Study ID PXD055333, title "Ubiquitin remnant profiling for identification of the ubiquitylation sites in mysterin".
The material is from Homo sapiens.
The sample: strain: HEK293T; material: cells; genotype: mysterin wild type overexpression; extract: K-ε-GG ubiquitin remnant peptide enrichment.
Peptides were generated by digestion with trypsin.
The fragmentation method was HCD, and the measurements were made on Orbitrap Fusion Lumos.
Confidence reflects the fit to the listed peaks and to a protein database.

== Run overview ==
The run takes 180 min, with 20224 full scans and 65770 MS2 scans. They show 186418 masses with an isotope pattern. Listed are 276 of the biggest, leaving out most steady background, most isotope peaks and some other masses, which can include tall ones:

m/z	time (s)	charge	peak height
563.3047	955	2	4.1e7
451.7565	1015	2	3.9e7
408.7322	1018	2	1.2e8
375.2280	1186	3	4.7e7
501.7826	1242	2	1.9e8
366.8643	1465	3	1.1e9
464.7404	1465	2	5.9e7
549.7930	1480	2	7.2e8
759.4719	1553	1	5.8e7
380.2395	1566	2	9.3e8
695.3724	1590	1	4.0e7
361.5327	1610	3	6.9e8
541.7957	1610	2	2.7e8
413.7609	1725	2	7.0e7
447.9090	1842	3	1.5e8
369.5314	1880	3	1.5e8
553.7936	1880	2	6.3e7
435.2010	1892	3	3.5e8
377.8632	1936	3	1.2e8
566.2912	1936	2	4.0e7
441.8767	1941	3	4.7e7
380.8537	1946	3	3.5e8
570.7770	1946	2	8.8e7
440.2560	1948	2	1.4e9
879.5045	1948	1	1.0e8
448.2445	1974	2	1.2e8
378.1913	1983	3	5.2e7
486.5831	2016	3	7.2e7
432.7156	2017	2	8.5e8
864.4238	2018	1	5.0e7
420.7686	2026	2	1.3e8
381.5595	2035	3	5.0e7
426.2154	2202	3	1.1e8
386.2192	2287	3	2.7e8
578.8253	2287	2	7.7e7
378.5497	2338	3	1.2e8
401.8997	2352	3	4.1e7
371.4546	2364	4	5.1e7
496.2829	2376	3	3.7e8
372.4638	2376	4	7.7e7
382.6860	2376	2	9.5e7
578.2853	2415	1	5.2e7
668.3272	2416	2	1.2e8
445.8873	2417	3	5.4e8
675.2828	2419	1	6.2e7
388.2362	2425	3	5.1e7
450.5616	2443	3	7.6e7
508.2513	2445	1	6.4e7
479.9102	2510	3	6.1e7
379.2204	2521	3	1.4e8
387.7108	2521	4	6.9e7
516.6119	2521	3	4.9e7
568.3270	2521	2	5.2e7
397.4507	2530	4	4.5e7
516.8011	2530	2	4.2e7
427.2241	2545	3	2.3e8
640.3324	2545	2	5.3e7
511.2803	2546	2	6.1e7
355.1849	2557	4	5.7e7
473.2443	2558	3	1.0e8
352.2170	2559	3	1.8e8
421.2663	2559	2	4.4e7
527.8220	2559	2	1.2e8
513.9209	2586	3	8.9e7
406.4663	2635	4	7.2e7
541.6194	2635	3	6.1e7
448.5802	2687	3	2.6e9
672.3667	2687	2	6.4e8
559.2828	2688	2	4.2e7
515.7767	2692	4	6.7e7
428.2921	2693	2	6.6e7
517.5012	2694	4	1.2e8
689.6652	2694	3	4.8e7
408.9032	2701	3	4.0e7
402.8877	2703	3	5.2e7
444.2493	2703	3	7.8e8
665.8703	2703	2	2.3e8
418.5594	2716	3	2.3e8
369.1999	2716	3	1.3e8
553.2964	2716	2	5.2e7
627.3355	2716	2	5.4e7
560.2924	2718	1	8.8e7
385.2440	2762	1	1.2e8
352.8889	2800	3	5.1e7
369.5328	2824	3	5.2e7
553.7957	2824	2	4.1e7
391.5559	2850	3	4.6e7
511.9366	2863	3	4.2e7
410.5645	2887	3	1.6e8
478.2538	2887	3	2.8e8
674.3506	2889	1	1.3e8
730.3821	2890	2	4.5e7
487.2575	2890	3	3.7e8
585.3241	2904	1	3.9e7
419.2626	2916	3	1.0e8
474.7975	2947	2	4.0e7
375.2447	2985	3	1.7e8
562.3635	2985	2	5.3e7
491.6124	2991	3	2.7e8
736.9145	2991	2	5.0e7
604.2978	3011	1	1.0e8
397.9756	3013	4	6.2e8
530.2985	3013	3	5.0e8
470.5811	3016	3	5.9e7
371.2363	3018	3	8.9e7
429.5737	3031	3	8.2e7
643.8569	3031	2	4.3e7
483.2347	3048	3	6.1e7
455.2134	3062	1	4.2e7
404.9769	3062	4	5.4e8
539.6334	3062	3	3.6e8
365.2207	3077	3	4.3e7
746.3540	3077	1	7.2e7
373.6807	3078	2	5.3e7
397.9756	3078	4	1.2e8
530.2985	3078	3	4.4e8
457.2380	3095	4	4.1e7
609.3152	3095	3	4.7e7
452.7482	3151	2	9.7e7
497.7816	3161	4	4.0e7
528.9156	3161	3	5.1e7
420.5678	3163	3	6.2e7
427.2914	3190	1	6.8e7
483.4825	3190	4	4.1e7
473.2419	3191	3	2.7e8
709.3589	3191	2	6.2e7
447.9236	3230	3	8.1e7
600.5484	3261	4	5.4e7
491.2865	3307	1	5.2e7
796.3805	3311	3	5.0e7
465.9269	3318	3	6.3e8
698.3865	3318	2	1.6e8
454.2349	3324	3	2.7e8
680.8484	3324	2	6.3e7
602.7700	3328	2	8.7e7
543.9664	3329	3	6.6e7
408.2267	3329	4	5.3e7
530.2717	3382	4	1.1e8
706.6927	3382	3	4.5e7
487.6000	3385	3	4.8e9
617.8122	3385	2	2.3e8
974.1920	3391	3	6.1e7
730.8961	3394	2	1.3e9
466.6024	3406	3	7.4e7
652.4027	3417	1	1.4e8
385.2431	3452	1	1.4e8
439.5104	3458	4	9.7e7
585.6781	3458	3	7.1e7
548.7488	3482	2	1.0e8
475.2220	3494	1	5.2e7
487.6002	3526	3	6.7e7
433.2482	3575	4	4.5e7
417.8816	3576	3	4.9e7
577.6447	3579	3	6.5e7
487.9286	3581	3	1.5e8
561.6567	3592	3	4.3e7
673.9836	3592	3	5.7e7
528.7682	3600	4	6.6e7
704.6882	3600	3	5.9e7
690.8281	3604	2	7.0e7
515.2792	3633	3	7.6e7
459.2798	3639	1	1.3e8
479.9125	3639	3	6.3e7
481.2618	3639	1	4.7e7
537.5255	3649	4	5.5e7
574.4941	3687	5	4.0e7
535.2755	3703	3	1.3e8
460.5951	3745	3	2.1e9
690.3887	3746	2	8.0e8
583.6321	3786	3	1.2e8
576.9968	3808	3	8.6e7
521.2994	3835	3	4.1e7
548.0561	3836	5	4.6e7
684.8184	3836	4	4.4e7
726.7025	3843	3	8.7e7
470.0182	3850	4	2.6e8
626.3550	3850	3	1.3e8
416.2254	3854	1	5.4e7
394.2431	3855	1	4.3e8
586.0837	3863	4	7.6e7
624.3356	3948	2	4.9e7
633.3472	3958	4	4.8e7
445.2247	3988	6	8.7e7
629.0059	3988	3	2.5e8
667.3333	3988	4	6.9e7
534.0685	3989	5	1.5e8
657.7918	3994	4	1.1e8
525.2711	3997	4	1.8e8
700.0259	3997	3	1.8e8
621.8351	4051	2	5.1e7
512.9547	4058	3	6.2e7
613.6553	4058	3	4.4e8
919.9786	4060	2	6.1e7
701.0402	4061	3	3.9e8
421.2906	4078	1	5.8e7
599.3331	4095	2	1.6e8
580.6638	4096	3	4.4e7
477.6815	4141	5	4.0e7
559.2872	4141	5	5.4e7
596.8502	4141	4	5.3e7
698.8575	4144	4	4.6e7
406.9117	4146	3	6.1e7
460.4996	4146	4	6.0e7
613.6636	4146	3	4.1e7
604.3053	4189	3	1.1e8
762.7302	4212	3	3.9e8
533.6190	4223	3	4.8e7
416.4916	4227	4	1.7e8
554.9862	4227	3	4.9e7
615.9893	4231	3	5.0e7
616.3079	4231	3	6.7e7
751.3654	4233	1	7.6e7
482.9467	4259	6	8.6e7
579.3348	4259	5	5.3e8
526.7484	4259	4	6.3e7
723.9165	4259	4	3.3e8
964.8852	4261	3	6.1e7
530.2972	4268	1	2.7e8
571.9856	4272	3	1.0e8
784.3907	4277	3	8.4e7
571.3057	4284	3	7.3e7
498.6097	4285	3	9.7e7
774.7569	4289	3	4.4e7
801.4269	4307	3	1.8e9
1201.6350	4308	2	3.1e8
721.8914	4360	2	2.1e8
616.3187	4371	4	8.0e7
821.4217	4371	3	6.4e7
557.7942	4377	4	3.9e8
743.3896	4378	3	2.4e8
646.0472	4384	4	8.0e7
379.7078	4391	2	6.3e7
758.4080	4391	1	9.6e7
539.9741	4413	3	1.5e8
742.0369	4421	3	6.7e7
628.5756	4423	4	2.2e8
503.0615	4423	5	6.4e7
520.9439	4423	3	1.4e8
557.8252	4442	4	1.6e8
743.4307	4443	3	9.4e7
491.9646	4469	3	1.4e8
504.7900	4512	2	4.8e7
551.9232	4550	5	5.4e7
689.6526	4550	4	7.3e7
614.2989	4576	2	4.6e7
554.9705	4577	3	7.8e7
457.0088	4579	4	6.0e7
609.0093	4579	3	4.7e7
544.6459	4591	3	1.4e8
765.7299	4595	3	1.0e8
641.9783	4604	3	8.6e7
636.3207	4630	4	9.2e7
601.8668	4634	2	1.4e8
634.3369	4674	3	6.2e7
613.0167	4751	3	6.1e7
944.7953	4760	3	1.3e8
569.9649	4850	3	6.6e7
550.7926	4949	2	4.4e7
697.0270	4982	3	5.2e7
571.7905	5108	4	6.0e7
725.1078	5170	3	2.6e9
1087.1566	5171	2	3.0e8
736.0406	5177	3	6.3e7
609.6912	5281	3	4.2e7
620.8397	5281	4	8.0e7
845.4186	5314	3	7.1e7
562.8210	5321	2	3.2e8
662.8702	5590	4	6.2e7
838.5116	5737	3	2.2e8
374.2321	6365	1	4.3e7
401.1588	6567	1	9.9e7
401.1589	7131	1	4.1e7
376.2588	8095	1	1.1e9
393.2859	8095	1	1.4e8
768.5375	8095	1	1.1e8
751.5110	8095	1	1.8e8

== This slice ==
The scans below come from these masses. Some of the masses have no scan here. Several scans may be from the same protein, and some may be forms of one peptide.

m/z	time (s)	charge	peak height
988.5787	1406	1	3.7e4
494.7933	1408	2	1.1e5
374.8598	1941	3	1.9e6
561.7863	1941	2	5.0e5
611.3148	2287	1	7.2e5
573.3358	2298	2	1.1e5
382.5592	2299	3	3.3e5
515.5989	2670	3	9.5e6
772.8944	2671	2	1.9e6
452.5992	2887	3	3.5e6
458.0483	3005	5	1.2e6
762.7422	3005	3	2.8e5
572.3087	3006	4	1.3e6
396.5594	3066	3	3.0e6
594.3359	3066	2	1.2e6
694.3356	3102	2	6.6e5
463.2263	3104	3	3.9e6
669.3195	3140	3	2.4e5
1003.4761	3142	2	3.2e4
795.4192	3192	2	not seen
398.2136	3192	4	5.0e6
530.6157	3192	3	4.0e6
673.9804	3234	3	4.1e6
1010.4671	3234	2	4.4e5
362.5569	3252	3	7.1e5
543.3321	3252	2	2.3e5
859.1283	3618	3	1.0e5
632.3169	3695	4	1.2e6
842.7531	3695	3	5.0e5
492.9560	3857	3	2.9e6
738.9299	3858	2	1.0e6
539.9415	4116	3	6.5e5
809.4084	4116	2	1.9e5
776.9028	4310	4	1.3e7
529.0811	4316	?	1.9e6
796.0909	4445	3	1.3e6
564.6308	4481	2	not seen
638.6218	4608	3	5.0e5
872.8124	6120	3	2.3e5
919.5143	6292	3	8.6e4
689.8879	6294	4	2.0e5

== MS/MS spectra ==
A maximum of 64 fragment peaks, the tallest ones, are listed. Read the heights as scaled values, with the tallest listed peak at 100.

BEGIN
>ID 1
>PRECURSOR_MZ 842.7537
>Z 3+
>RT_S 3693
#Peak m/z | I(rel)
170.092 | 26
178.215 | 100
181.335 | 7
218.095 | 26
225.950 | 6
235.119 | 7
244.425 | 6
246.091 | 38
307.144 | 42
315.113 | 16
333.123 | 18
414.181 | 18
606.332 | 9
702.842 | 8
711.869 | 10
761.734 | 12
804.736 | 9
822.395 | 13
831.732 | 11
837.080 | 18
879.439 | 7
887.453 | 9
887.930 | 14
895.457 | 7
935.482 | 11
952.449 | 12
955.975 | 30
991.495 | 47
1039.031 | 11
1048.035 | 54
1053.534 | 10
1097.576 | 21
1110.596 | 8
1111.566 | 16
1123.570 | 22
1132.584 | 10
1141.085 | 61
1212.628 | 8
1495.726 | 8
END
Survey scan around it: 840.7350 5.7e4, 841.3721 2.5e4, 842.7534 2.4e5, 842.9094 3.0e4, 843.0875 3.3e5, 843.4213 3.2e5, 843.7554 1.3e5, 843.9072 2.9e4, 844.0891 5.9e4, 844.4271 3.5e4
Fragment assignments: 307.144 -> y2 +C(cam)K | 606.332 -> y5 +SLV | 822.395 -> y7 +TD | 935.482 -> y8 +L | 1123.570 -> y10 +ST | 711.869 -> y12^2 +GK(gg) | 887.453 -> y15^2 +VDH | 955.975 -> y16^2 +H | 991.495 -> y17^2 +A | 1048.035 -> y18^2 +I | 1097.576 -> y19^2 +V | 1141.085 -> y20^2 +S | 804.736 -> y21^3 +M | 246.091 -> b2 +NM | 333.123 -> b3 +S | 1039.031 -> y18-18^2 | 1132.584 -> y20-17^2 | 315.113 -> b3-18 | 414.181 -> b4-18 | 952.449 -> b17-17^2 | 218.095 -> a2 | 837.080 -> p-17^3
Peptide: NMSVIAHVDHGK(gg)STLTDSLVC(cam)K
Probability: 0.99
Protein: Elongation factor 2 (EEF2, P13639)

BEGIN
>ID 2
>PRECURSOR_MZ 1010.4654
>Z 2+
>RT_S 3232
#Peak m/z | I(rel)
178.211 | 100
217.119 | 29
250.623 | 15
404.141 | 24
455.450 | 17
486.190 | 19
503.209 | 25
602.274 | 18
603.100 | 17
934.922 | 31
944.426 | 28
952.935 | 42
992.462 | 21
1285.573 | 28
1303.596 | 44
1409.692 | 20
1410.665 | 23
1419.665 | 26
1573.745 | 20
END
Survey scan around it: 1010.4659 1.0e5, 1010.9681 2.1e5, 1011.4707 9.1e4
Fragment assignments: 217.119 -> y2 +TP | 503.209 -> b5 | 602.274 -> b6 +V | 1409.692 -> b12 | 952.935 -> b17^2 | 486.190 -> b5-17 | 944.426 -> b17-17^2 | 404.141 -> internal SSDN
Peptide: VSSDNVADLHEK(gg)YSGSTP
Probability: 0.90
Protein: Proteasome subunit beta type-5 (PSMB5, P28074)

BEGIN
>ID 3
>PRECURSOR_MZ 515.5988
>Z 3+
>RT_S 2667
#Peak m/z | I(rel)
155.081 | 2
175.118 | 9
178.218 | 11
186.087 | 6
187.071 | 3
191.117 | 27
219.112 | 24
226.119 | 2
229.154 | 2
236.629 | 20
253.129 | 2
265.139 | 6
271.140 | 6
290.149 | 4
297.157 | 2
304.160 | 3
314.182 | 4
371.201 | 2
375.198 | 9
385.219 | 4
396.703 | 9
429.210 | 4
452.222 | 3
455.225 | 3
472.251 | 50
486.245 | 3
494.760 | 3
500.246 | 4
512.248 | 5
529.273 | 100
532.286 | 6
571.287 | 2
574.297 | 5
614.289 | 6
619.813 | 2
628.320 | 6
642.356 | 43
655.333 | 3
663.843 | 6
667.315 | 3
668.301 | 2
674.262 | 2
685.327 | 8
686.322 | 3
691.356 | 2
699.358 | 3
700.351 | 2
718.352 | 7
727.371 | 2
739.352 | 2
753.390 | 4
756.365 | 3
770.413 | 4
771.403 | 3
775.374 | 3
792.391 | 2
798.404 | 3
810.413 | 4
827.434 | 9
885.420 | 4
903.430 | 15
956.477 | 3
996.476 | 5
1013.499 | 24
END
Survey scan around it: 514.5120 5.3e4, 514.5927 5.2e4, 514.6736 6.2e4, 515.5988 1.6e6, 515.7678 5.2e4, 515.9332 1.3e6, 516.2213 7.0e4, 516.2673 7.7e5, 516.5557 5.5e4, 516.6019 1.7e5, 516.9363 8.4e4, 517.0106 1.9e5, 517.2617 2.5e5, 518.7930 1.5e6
Fragment assignments: 175.118 -> y1 +R | 304.160 -> y2 +E | 375.198 -> y3 +A | 472.251 -> y4 +P | 236.629 -> y4^2 | 529.273 -> y5 +G | 265.139 -> y5^2 | 642.356 -> y6 +L | 770.413 -> y7 +Q | 827.434 -> y8 +G | 956.477 -> y9 +E | 1013.499 -> y10 +G | 628.320 -> y11^2 +K(gg) | 663.843 -> y12^2 +A | 699.358 -> y13^2 +A | 219.112 -> b2 +FA | 290.149 -> b3 +A | 532.286 -> b4 +K(gg) | 718.352 -> b6 +GE | 775.374 -> b7 +G | 903.430 -> b8 +Q | 452.222 -> b8^2 | 455.225 -> y4-17 | 512.248 -> y5-17 | 753.390 -> y7-17 | 810.413 -> y8-17 | 996.476 -> y10-17 | 619.813 -> y11-17^2 | 655.333 -> y12-17^2 | 885.420 -> b8-18 | 500.246 -> b9-17^2 | 191.117 -> a2 | 155.081 -> internal GP | 186.087 -> internal GQ | 187.071 -> internal GE | 226.119 -> internal GPA | 314.182 -> internal AK(gg) | 371.201 -> internal AK(gg)G | 385.219 -> internal AAK(gg) | 429.210 -> internal K(gg)GE
Peptide: FAAK(gg)GEGQLGPAER
Probability: 0.99
Protein: Elongation factor 2 (EEF2, P13639)

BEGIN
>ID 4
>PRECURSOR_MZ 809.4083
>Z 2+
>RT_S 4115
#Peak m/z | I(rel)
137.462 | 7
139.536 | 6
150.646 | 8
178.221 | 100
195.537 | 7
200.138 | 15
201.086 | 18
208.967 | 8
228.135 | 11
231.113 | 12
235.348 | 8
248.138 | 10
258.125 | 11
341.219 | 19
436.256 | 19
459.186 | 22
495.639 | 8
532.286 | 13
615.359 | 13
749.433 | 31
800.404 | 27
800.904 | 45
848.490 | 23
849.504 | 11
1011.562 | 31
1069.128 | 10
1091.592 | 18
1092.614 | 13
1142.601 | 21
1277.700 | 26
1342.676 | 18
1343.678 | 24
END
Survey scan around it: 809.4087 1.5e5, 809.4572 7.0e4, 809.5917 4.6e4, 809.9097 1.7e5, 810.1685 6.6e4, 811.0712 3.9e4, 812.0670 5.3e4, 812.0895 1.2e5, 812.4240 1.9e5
Fragment assignments: 436.256 -> y4 | 749.433 -> y6 +AK(gg) | 848.490 -> y7 +V | 1011.562 -> y8 +Y | 1142.601 -> y9 +M | 1342.676 -> y11 +AE | 200.138 -> y2-18 | 258.125 -> b2-18 | 459.186 -> b4-17 | 248.138 -> a2 | 800.404 -> p-18^2 | 800.904 -> p-17^2 | 201.086 -> internal AE | 532.286 -> internal AK(gg)FA | 1343.678 -> y11 iso1
Peptide: QFAEMYVAK(gg)FAAK
Probability: 0.95
Protein: Elongation factor 2 (EEF2, P13639)

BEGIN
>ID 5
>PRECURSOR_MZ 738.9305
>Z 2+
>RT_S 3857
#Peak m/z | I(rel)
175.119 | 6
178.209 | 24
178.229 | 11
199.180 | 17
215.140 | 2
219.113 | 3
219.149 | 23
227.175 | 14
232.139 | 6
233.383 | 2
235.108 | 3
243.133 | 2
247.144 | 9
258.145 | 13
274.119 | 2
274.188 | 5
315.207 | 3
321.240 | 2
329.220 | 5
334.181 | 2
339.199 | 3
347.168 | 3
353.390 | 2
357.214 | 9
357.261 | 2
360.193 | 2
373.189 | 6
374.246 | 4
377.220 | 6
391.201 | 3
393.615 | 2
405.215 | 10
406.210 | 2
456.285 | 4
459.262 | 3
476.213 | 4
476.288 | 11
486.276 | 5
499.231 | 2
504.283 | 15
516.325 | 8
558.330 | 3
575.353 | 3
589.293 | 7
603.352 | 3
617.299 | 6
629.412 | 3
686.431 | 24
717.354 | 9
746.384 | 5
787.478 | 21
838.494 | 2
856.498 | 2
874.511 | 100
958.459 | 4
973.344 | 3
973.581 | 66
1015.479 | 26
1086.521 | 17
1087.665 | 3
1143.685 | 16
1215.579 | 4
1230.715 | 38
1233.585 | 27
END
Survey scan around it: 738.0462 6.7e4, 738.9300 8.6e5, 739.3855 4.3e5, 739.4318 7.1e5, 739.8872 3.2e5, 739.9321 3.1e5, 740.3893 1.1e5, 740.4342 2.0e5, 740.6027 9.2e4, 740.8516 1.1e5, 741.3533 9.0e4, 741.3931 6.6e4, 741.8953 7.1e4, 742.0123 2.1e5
Fragment assignments: 175.119 -> y1 +R | 274.188 -> y2 +V | 516.325 -> y3 +K(gg) | 629.412 -> y4 +L | 686.431 -> y5 +G | 787.478 -> y6 +T | 874.511 -> y7 +S | 973.581 -> y8 +V | 1143.685 -> y10 +GL | 1230.715 -> y11 +S | 247.144 -> b2 +VF | 391.201 -> b4 +SG | 504.283 -> b5 +L | 603.352 -> b6 +V | 856.498 -> y7-18 | 373.189 -> b4-18 | 486.276 -> b5-18 | 219.149 -> a2 | 476.288 -> a5 | 575.353 -> a6 | 235.108 -> internal FS | 258.145 -> internal SGL | 357.214 -> internal SGLV | 405.215 -> internal FSGL
Peptide: VFSGLVSTGLK(gg)VR
Probability: 0.99
Protein: Elongation factor 2 (EEF2, P13639)

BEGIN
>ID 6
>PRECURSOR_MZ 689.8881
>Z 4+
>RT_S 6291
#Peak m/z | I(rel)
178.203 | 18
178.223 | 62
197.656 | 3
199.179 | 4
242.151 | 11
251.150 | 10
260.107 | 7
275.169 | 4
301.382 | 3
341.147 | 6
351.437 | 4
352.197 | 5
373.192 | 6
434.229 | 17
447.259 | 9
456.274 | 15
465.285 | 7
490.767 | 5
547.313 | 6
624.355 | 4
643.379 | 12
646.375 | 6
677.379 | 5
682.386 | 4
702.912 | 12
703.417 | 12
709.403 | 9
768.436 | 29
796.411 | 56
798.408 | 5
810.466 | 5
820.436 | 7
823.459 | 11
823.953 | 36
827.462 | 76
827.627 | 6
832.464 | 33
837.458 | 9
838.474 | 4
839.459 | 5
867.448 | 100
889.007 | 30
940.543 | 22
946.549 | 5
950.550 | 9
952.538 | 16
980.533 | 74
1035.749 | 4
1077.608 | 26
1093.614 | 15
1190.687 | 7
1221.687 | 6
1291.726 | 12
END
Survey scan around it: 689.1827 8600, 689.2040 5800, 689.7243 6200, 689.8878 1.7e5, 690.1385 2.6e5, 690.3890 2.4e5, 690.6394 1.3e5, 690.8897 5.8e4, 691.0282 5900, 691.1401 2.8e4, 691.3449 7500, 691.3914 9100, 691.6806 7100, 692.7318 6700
Fragment assignments: 275.169 -> y2 +QK | 447.259 -> y4 +TA | 643.379 -> y6 +PV | 827.462 -> y8 +PS | 940.543 -> y9 +L | 1077.608 -> y10 +H | 1190.687 -> y11 +I | 1291.726 -> y12 +T | 646.375 -> y12^2 | 702.912 -> y13^2 +I | 768.436 -> y14^2 +M | 832.464 -> y15^2 +Q | 889.007 -> y16^2 +L | 456.274 -> b3 +RWL | 624.355 -> b5 +PA | 796.411 -> b7 +GD | 867.448 -> b8 +A | 434.229 -> b8^2 | 980.533 -> b9 +L | 490.767 -> b9^2 | 1093.614 -> b10 +L | 547.313 -> b10^2 | 1221.687 -> b11 +Q | 823.459 -> y15-18^2 | 823.953 -> y15-17^2 | 839.459 -> a8 | 952.538 -> a9 | 242.151 -> internal LQ | 251.150 -> internal IH | 260.107 -> internal QM | 341.147 -> internal PAGD | 352.197 -> internal TIH | 373.192 -> internal LQM | 465.285 -> internal ITIH | 703.417 -> y13^2 iso1
Peptide: RWLPAGDALLQMITIHLPSPVTAQK
Probability: 0.99
Protein: Elongation factor 2 (EEF2, P13639)

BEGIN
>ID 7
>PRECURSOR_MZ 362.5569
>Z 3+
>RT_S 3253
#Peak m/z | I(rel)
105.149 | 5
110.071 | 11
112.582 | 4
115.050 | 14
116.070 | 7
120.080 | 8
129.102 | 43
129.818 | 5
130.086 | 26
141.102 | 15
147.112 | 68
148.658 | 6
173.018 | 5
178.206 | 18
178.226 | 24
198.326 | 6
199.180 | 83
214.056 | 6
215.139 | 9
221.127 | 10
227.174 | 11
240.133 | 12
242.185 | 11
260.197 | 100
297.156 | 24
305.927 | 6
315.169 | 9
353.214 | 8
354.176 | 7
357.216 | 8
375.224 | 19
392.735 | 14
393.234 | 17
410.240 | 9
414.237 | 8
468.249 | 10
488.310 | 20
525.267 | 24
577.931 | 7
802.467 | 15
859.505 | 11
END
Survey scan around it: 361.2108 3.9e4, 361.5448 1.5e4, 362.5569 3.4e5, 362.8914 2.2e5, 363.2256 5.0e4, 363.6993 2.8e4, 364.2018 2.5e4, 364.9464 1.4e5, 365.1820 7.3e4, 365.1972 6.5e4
Fragment assignments: 147.112 -> y1 +K | 260.197 -> y2 +I | 375.224 -> y3 +D | 488.310 -> y4 +L | 859.505 -> y6 +EK(gg) | 227.174 -> b2 +LI | 129.102 -> y1-18 | 130.086 -> y1-17 | 242.185 -> y2-18 | 357.216 -> y3-18 | 199.180 -> a2
Peptide: LIEK(gg)LDIK
Probability: 0.99
Protein: Elongation factor 2 (EEF2, P13639)

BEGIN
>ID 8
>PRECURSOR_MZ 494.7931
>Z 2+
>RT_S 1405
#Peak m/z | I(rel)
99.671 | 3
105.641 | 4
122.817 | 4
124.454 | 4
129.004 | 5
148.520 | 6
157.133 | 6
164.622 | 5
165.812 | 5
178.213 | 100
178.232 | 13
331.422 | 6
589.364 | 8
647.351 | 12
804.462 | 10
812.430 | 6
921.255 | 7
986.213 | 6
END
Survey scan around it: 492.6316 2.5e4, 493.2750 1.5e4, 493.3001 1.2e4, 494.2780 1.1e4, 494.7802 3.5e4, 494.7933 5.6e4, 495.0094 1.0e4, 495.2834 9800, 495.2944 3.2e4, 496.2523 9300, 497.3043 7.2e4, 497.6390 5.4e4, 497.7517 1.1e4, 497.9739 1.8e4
Fragment assignments: 589.364 -> y5 | 804.462 -> y7 +NT | 157.133 -> a2
Peptide: AINTSIKNK
Probability: 0.90
Protein: Transient receptor potential cation channel subfamily M member 8 (TRPM8, Q7Z2W7)

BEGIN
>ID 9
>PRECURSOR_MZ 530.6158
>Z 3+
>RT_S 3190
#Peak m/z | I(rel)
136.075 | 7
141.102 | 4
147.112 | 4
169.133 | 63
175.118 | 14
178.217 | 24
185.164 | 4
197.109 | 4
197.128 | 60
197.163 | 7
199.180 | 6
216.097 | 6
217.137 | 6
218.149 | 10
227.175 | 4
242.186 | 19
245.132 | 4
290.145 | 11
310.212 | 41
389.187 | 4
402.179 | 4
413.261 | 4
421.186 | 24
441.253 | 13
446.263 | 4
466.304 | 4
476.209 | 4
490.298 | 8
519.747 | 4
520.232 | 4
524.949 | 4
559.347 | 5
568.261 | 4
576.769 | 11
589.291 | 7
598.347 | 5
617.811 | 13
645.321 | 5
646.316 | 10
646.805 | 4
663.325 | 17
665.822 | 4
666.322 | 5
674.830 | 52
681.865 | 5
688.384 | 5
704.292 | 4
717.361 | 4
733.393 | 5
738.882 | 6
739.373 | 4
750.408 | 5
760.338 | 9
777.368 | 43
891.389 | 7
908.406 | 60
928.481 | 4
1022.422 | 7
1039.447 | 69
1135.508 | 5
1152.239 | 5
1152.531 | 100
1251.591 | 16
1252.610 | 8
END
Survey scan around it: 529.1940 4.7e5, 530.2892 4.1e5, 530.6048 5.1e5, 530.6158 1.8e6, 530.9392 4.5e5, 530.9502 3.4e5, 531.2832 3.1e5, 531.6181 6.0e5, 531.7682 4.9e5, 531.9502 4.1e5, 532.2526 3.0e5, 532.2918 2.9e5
Fragment assignments: 175.118 -> y1 +R | 290.145 -> y2 +D | 421.186 -> y3 +M | 663.325 -> y4 +K(gg) | 777.368 -> y5 +N | 389.187 -> y5^2 | 908.406 -> y6 +M | 1039.447 -> y7 +M | 520.232 -> y7^2 | 1152.531 -> y8 +L | 576.769 -> y8^2 | 1251.591 -> y9 +V | 674.830 -> y10^2 +P | 738.882 -> y11^2 +K | 242.186 -> b2 +IK | 760.338 -> y5-17 | 1022.422 -> y7-17 | 1135.508 -> y8-17 | 568.261 -> y8-17^2 | 665.822 -> y10-18^2 | 666.322 -> y10-17^2 | 169.133 -> internal PV-28 | 197.128 -> internal PV | 217.137 -> internal LM-28 | 245.132 -> internal LM | 310.212 -> internal PVL | 441.253 -> internal PVLM
Peptide: IKPVLMMNK(gg)MDR
Probability: 0.99
Protein: Elongation factor 2 (EEF2, P13639)

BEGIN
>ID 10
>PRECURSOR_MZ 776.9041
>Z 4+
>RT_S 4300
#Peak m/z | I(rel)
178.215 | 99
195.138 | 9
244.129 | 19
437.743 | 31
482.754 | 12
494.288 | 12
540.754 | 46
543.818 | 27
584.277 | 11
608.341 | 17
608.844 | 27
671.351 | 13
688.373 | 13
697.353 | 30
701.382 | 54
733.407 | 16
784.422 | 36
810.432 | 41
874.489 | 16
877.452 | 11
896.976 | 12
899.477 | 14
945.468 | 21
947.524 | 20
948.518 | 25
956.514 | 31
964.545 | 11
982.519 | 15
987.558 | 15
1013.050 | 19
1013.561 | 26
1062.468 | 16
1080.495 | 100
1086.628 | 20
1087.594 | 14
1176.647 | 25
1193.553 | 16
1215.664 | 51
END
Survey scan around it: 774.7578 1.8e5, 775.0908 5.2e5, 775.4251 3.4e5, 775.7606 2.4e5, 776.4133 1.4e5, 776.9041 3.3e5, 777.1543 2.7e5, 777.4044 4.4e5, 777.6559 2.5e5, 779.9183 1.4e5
Fragment assignments: 874.489 -> y6 | 437.743 -> y6^2 | 987.558 -> y7 +L | 494.288 -> y7^2 | 1086.628 -> y8 +V | 543.818 -> y8^2 | 1215.664 -> y9 +E | 608.341 -> y9^2
Peptide: GLEPPDM(ox)PSPILQNEAALEVLQESIK(gg)R
Probability: 0.55
Protein: TAF5-like RNA polymerase II p300/CBP-associated factor-associated factor 65 kDa subunit 5L (TAF5L, O75529), if the peptide is right

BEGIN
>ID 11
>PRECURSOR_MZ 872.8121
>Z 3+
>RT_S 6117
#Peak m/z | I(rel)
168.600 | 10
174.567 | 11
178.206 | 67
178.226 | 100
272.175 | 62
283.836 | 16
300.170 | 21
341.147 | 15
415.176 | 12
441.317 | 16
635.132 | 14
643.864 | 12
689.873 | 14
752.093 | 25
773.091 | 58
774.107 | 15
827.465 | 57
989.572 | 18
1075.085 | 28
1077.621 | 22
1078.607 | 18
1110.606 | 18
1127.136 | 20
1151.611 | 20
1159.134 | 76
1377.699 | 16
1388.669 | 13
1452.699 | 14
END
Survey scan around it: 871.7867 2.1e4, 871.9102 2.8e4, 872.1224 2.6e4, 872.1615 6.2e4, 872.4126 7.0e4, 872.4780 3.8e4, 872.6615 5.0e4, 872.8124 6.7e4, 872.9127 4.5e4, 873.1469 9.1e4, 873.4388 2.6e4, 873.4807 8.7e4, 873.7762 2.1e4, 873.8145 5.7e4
Fragment assignments: 827.465 -> y8 | 1075.085 -> y20^2 | 1110.606 -> y21^2 +A | 1159.134 -> y22^2 +P | 773.091 -> y22^3 | 300.170 -> b2 +WL | 1078.607 -> y21-64^2 | 1127.136 -> y22-64^2 | 272.175 -> a2 | 341.147 -> internal PAGD
Peptide: WLPAGDALLQM(ox)ITIHLPSPVTAQK
Probability: 0.60
Protein: Elongation factor 2 (EEF2, P13639), if the peptide is right

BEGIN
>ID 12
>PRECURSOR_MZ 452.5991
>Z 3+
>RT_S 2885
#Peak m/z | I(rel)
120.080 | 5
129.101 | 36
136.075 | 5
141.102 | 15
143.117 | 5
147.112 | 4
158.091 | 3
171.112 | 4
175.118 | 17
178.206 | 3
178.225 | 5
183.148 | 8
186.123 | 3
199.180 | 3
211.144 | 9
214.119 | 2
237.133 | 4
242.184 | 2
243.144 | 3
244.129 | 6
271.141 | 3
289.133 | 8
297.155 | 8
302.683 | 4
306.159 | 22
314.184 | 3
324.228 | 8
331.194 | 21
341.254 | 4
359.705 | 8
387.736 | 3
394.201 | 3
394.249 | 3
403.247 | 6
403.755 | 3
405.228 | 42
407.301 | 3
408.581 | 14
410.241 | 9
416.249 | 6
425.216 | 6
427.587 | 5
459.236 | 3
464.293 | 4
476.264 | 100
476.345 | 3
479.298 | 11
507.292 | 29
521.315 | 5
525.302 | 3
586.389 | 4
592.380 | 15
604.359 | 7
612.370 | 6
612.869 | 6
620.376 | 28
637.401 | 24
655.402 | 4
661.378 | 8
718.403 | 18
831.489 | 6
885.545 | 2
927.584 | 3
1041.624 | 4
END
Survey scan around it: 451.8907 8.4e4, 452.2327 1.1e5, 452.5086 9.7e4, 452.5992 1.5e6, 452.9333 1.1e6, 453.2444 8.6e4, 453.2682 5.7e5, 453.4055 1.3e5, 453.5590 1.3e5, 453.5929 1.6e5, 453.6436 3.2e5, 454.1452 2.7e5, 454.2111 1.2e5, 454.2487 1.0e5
Fragment assignments: 175.118 -> y1 +R | 306.159 -> y2 +M | 405.228 -> y3 +V | 476.264 -> y4 +A | 718.403 -> y5 +K(gg) | 359.705 -> y5^2 | 831.489 -> y6 +L | 416.249 -> y6^2 | 1041.624 -> y8 +PL | 521.315 -> y8^2 | 525.302 -> b5 | 158.091 -> y1-17 | 289.133 -> y2-17 | 459.236 -> y4-17 | 297.155 -> b3-18 | 507.292 -> b5-18 | 620.376 -> b6-18 | 143.117 -> internal AV-28 | 171.112 -> internal AV | 183.148 -> internal PL-28 | 186.123 -> internal GK | 211.144 -> internal PL | 314.184 -> internal K(gg)A | 324.228 -> internal PLL | 637.401 -> internal PLLK(gg)A
Peptide: EGKPLLK(gg)AVMR
Probability: 0.99
Protein: Elongation factor 2 (EEF2, P13639)

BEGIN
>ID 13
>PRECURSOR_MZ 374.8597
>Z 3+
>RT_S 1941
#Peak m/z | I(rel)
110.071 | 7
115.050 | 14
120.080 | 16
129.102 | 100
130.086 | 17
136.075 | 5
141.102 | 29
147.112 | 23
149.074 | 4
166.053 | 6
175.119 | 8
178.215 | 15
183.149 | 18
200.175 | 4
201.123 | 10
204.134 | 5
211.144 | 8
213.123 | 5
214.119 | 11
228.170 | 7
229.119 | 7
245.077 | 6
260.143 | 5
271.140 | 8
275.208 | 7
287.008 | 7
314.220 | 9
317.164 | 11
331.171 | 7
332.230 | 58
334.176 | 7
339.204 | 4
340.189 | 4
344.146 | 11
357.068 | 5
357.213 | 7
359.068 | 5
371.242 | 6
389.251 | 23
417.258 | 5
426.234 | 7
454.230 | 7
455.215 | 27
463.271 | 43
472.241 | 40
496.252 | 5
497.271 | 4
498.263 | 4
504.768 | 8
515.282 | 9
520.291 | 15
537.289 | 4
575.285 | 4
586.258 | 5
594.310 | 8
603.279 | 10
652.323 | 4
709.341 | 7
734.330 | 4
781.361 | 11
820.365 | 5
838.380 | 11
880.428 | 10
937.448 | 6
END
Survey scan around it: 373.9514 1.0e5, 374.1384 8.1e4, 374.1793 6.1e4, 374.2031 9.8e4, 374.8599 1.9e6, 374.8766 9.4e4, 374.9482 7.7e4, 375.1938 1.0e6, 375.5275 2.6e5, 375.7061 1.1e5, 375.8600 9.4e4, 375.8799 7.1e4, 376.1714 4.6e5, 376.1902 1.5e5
Fragment assignments: 147.112 -> y1 +K | 389.251 -> y2 +K(gg) | 520.291 -> y3 +M | 228.170 -> b2 +KV | 357.213 -> b3 +E | 472.241 -> b4 +D | 603.279 -> b5 +M | 129.102 -> y1-18 | 130.086 -> y1-17 | 371.242 -> y2-18 | 211.144 -> b2-17 | 339.204 -> b3-18 | 340.189 -> b3-17 | 454.230 -> b4-18 | 455.215 -> b4-17 | 586.258 -> b5-17 | 200.175 -> a2 | 575.285 -> a5 | 344.146 -> internal VED
Peptide: KVEDMMK(gg)K
Probability: 0.99
Protein: Elongation factor 2 (EEF2, P13639)

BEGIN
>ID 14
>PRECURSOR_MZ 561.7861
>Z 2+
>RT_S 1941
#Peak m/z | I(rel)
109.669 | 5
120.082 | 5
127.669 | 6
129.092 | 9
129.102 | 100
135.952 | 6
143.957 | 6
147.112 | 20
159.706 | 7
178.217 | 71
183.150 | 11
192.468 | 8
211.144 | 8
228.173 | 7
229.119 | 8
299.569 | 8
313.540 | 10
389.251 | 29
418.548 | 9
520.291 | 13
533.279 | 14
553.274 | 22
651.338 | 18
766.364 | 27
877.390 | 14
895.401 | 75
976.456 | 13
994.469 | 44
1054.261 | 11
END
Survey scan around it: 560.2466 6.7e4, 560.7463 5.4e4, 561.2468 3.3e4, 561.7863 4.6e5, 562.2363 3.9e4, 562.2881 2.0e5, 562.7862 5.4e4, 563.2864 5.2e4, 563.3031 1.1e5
The same neutral mass as scan 13, in a different charge state and at about the same time. Recurring here: scan 13's b2, y1, y2 and y3.
Fragment assignments: 147.112 -> y1 +K | 389.251 -> y2 +K(gg) | 520.291 -> y3 +M | 651.338 -> y4 +M | 766.364 -> y5 +D | 895.401 -> y6 +E | 994.469 -> y7 +V | 228.173 -> b2 +KV | 976.456 -> b7 | 129.102 -> y1-18 | 877.390 -> y6-18 | 211.144 -> b2-17 | 553.274 -> p-17^2 | 229.119 -> internal VE
Peptide: KVEDMMK(gg)K
Probability: 0.99
Protein: Elongation factor 2 (EEF2, P13639)

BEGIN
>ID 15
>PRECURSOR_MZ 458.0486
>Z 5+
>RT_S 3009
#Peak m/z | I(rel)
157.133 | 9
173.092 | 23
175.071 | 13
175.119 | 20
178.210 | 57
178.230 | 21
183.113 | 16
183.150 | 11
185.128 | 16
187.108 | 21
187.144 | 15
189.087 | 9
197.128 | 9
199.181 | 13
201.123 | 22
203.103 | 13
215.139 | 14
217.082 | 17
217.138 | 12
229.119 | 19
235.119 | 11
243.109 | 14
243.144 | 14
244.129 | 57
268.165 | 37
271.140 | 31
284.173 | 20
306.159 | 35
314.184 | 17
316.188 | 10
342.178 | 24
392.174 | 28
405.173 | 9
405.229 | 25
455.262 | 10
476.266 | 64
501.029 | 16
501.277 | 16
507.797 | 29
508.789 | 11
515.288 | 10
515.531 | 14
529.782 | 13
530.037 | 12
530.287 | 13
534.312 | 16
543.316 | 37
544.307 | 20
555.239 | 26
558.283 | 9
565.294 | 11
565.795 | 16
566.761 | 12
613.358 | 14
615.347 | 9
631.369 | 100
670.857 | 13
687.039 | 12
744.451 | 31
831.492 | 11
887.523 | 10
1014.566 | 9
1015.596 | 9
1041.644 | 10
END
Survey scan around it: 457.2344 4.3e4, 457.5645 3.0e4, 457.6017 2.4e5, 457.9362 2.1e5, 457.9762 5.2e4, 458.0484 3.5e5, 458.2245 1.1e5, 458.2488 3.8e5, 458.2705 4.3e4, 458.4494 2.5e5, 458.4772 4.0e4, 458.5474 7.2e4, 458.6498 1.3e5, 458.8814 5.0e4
Against scan 12, the neutral mass is about 930.43 Da heavier. Shared peaks include that scan's y1, y2, y3, y4 and y6.
Fragment assignments: 175.119 -> y1 +R | 306.159 -> y2 +M | 405.229 -> y3 +V | 476.266 -> y4 +A | 831.492 -> y6 +LK(gg) | 229.119 -> b2 +LD | 201.123 -> a2
Peptide: LDSEDKDKEGKPLLK(gg)AVMR
Probability: 0.90
Protein: Elongation factor 2 (EEF2, P13639)

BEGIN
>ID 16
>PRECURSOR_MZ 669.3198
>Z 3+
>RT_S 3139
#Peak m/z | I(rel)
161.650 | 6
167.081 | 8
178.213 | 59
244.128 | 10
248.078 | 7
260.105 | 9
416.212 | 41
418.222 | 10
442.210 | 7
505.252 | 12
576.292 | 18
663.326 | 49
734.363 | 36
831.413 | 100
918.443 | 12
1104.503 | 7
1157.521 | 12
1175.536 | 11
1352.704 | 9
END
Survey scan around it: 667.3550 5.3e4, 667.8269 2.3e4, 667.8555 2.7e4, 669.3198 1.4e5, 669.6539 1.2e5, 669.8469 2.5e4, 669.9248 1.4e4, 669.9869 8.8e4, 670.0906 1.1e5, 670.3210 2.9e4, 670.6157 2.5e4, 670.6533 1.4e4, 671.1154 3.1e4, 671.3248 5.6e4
Fragment assignments: 505.252 -> y4 | 576.292 -> y5 +A | 663.326 -> y6 +S | 734.363 -> y7 +A | 918.443 -> y9 +SP | 1104.503 -> y11 +DA | 260.105 -> b2 +QM | 831.413 -> b6 | 416.212 -> b6^2 | 1175.536 -> b10 | 442.210 -> b4-18 | 1157.521 -> b10-18
Peptide: QMLSK(gg)EADASPASAGIC(cam)R
Probability: 0.99
Protein: Nuclear pore complex protein Nup85 (NUP85, Q9BW27)

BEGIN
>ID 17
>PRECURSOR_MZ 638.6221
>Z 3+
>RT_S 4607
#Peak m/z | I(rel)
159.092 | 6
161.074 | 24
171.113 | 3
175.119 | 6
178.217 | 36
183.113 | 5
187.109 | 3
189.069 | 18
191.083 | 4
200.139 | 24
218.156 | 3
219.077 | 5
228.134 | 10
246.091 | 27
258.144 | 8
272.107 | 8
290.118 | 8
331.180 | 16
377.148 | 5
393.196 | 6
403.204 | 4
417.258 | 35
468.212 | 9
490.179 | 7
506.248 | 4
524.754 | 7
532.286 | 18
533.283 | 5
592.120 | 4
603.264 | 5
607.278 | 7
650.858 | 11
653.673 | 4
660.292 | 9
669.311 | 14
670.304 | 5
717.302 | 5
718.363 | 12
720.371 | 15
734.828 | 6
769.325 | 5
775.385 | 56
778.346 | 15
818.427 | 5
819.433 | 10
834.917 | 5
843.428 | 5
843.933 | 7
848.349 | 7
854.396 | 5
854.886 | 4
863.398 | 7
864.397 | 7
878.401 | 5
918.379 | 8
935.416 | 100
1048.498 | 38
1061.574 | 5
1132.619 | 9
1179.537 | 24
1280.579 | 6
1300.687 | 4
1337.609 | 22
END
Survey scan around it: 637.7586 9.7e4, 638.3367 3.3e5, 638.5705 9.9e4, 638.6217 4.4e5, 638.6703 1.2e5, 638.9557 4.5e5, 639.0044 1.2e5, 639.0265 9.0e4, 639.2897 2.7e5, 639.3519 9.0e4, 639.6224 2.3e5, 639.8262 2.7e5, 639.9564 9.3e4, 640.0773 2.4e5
Fragment assignments: 175.119 -> y1 +R | 417.258 -> y2 +K(gg) | 532.286 -> y3 +D | 718.363 -> y4 +W | 775.385 -> y5 +G | 935.416 -> y6 +C(cam) | 468.212 -> y6^2 | 1048.498 -> y7 +I | 524.754 -> y7^2 | 1179.537 -> y8 +M | 1280.579 -> y9 +T | 1337.609 -> y10 +G | 669.311 -> y10^2 | 734.828 -> y11^2 +M | 778.346 -> y12^2 +S | 863.398 -> y14^2 +GL | 189.069 -> b2 +GM | 246.091 -> b3 +G | 854.396 -> y14-18^2 | 854.886 -> y14-17^2 | 717.302 -> b8-18 | 848.349 -> b9-18 | 161.074 -> a2 | 171.113 -> internal GL | 258.144 -> internal GLS | 272.107 -> internal MGT-18 | 290.118 -> internal MGT | 377.148 -> internal SMGT | 403.204 -> internal GTMI | 159.092 -> W immonium
Peptide: GMGLSMGTMIC(cam)GWDK(gg)R
Probability: 0.99
Protein: Proteasome subunit beta type-5 (PSMB5, P28074)

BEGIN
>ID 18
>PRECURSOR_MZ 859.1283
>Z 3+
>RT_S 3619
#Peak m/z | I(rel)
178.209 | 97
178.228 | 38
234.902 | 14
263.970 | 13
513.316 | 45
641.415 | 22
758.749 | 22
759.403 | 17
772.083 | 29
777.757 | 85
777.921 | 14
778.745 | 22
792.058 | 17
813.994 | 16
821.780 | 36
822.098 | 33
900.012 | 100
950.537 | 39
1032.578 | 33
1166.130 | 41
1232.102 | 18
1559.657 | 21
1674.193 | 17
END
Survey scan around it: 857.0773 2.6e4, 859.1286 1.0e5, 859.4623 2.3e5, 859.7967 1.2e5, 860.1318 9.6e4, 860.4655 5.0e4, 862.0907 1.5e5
Fragment assignments: 513.316 -> y4 | 641.415 -> y5 +K | 900.012 -> y14^2 | 950.537 -> y15^2 +T | 758.749 -> y18^3 +PNY | 1166.130 -> y19^2 +G | 777.757 -> y19^3
Peptide: IMGPNYTPGK(gg)KEDLYLKPIQR
Probability: 0.45
Other candidates: IMGPNYTPGKK(gg)EDLYLKPIQR 0.40
Protein: Elongation factor 2 (EEF2, P13639)

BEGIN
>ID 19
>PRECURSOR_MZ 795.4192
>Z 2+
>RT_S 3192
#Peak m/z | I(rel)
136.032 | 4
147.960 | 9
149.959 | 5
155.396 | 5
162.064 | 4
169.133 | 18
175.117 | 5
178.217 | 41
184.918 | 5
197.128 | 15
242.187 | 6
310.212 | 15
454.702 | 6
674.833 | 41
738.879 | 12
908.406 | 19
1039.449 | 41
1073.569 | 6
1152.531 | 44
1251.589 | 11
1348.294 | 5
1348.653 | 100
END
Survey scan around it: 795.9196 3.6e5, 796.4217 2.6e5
Same neutral mass as scan 9, in a different charge state and at about the same time. Recurring here: that scan's b2, y1, y6, y7, y8, y9, y10^2 and y11^2.
Fragment assignments: 175.117 -> y1 +R | 908.406 -> y6 | 454.702 -> y6^2 | 1039.449 -> y7 +M | 1152.531 -> y8 +L | 1251.589 -> y9 +V | 1348.653 -> y10 +P | 674.833 -> y10^2 | 738.879 -> y11^2 +K | 242.187 -> b2 +IK | 169.133 -> internal PV-28 | 197.128 -> internal PV | 310.212 -> internal PVL
Peptide: IKPVLMMNK(gg)MDR
Probability: 0.99
Protein: Elongation factor 2 (EEF2, P13639)

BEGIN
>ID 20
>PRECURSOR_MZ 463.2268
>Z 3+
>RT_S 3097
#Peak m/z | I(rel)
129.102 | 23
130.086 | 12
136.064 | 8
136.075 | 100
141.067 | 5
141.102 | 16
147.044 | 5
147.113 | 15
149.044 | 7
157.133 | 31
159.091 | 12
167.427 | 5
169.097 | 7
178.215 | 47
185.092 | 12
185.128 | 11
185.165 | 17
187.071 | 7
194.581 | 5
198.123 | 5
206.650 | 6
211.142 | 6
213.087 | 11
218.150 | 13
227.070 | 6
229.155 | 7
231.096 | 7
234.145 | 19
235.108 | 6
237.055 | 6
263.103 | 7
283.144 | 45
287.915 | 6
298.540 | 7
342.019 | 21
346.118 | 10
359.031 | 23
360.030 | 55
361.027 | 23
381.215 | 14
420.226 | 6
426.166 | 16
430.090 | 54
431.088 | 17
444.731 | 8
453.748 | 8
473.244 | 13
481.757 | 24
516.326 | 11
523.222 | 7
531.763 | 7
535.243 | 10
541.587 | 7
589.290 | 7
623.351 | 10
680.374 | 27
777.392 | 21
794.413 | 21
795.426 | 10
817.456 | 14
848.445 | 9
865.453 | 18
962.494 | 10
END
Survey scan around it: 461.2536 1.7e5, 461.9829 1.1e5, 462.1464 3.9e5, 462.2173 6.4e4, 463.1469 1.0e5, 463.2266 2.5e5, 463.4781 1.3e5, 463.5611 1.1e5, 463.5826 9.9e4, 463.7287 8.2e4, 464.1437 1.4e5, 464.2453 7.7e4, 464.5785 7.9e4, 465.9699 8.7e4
Fragment assignments: 147.113 -> y1 +K | 234.145 -> y2 +S | 381.215 -> y3 +F | 623.351 -> y4 +K(gg) | 680.374 -> y5 +G | 794.413 -> y6 +N | 865.453 -> y7 +A | 481.757 -> y8^2 +P | 426.166 -> b3 +YFD | 523.222 -> b4 +P | 129.102 -> y1-18 | 130.086 -> y1-17 | 777.392 -> y6-17 | 473.244 -> y8-17^2 | 283.144 -> a2 | 136.075 -> Y immonium
Peptide: YFDPANGK(gg)FSK
Probability: 0.99
Protein: Elongation factor 2 (EEF2, P13639)

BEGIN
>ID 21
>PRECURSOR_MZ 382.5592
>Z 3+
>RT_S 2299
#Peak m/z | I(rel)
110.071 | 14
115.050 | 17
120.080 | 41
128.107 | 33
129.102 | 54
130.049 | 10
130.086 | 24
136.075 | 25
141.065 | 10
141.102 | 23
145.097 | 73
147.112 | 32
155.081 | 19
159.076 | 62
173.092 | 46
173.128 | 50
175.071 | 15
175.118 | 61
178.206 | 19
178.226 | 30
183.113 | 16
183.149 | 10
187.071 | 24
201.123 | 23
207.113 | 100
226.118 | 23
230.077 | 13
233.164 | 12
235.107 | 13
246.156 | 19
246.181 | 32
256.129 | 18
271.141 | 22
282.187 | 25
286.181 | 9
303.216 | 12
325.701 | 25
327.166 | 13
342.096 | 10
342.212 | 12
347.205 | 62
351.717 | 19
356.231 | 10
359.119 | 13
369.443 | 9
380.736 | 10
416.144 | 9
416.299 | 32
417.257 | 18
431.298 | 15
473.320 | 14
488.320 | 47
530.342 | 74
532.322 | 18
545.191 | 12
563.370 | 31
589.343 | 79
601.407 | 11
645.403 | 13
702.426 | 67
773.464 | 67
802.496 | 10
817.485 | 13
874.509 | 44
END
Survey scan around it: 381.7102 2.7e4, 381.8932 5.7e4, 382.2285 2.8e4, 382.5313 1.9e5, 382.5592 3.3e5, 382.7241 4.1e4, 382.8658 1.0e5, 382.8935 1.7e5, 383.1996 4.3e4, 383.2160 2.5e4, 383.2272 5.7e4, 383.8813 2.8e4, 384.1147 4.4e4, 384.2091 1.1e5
Fragment assignments: 175.118 -> y1 +R | 246.156 -> y2 +A | 347.205 -> y3 +T | 589.343 -> y4 +K(gg) | 702.426 -> y5 +L | 351.717 -> y5^2 | 773.464 -> y6 +A | 874.509 -> y7 +T | 201.123 -> b2 +VT | 183.113 -> b2-18 | 173.128 -> a2
Peptide: VTATALK(gg)TAR
Probability: 0.99
Protein: Pre-rRNA-processing protein TSR2 homolog (TSR2, Q969E8)

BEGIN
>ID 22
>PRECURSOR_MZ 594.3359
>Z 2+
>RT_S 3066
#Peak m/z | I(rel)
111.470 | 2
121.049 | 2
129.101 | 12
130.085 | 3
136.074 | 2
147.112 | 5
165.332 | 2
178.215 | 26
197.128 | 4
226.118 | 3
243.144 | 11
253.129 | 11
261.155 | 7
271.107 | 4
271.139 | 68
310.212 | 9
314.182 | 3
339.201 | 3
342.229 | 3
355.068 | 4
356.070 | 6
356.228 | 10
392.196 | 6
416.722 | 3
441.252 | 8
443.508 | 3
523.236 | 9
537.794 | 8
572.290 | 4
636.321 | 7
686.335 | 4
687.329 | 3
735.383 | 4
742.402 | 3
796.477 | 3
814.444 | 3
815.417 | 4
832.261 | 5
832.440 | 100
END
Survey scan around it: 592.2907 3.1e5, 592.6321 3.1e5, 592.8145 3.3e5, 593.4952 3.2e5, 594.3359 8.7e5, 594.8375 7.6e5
Fragment assignments: 147.112 -> y1 +K | 261.155 -> y2 +N | 392.196 -> y3 +M | 523.236 -> y4 +M | 636.321 -> y5 +L | 735.383 -> y6 +V | 832.440 -> y7 +P | 416.722 -> y7^2 | 537.794 -> y8^2 +K(gg) | 356.228 -> b2 +IK(gg) | 796.477 -> b6 | 129.101 -> y1-18 | 130.085 -> y1-17 | 243.144 -> y2-18 | 815.417 -> y7-17 | 339.201 -> b2-17 | 197.128 -> internal PV | 310.212 -> internal PVL | 441.252 -> internal PVLM | 572.290 -> internal PVLMM | 686.335 -> internal PVLMMN
Peptide: IK(gg)PVLMMNK
Probability: 0.99
Protein: Elongation factor 2 (EEF2, P13639)

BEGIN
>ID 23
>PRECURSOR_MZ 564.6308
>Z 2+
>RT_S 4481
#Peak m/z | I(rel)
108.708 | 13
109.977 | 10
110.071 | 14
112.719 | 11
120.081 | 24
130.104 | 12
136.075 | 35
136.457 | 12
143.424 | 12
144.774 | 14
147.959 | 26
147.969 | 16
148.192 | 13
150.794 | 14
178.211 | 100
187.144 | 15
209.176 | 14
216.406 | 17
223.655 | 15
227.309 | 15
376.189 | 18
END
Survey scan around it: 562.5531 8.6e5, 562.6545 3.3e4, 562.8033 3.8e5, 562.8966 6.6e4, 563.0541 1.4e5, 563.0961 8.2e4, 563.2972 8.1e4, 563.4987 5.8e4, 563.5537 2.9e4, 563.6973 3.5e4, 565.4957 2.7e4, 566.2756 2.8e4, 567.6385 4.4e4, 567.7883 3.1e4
Fragment assignments: nothing assigned
Peptide: no confident match

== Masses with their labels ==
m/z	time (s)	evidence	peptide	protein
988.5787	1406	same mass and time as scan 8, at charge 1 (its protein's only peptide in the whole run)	AINTSIKNK	TRPM8 (rests on one peptide)
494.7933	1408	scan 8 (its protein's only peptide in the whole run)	AINTSIKNK	TRPM8 (rests on one peptide)
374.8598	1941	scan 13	KVEDMMK(gg)K	EEF2
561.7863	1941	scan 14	KVEDMMK(gg)K	EEF2
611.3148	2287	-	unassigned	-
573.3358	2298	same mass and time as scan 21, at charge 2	VTATALK(gg)TAR	TSR2
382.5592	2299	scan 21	VTATALK(gg)TAR	TSR2
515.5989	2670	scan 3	FAAK(gg)GEGQLGPAER	EEF2
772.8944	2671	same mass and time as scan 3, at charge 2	FAAK(gg)GEGQLGPAER	EEF2
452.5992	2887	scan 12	EGKPLLK(gg)AVMR	EEF2
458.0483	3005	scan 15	LDSEDKDKEGKPLLK(gg)AVMR	EEF2
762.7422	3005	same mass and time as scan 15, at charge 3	LDSEDKDKEGKPLLK(gg)AVMR	EEF2
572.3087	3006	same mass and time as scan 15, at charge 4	LDSEDKDKEGKPLLK(gg)AVMR	EEF2
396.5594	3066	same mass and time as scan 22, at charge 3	IK(gg)PVLMMNK	EEF2
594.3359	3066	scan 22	IK(gg)PVLMMNK	EEF2
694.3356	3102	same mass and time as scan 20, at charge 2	YFDPANGK(gg)FSK	EEF2
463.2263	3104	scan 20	YFDPANGK(gg)FSK	EEF2
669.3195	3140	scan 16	QMLSK(gg)EADASPASAGIC(cam)R	NUP85
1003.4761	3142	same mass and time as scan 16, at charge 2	QMLSK(gg)EADASPASAGIC(cam)R	NUP85
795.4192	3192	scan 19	IKPVLMMNK(gg)MDR	EEF2
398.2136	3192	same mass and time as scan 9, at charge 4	IKPVLMMNK(gg)MDR	EEF2
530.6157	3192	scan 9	IKPVLMMNK(gg)MDR	EEF2
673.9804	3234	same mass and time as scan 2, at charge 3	VSSDNVADLHEK(gg)YSGSTP	PSMB5
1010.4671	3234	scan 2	VSSDNVADLHEK(gg)YSGSTP	PSMB5
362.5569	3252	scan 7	LIEK(gg)LDIK	EEF2
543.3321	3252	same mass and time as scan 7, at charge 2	LIEK(gg)LDIK	EEF2
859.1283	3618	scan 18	IMGPNYTPGK(gg)KEDLYLKPIQR (site uncertain)	EEF2
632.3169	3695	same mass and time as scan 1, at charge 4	NMSVIAHVDHGK(gg)STLTDSLVC(cam)K	EEF2
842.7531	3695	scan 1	NMSVIAHVDHGK(gg)STLTDSLVC(cam)K	EEF2
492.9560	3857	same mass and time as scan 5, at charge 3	VFSGLVSTGLK(gg)VR	EEF2
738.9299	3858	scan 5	VFSGLVSTGLK(gg)VR	EEF2
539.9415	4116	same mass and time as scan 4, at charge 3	QFAEMYVAK(gg)FAAK	EEF2
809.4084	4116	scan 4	QFAEMYVAK(gg)FAAK	EEF2
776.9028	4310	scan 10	GLEPPDM(ox)PSPILQNEAALEVLQESIK(gg)R (uncertain)	TAF5L, if the peptide is right
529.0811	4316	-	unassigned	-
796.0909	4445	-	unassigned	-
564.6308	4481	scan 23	unassigned	-
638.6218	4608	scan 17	GMGLSMGTMIC(cam)GWDK(gg)R	PSMB5
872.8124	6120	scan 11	WLPAGDALLQM(ox)ITIHLPSPVTAQK (uncertain)	EEF2, if the peptide is right
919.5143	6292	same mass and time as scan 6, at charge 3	RWLPAGDALLQMITIHLPSPVTAQK	EEF2
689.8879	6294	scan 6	RWLPAGDALLQMITIHLPSPVTAQK	EEF2

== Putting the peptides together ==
- Scans 1, 3, 4, 5, 6, 7, 9, 12, 13, 14, 15, 18, 19, 20 and 22: 13 peptides of Elongation factor 2 (EEF2, P13639). These scans cover residues 21-42, 151-162, 227-249, 252-259, 265-275, 315-366 and 416-449 of its 858 residues. Scan 11 may belong here too.
- Scans 2 and 17: 2 peptides of Proteasome subunit beta type-5 (PSMB5, P28074). These scans cover residues 151-166 and 246-263 of its 263 residues.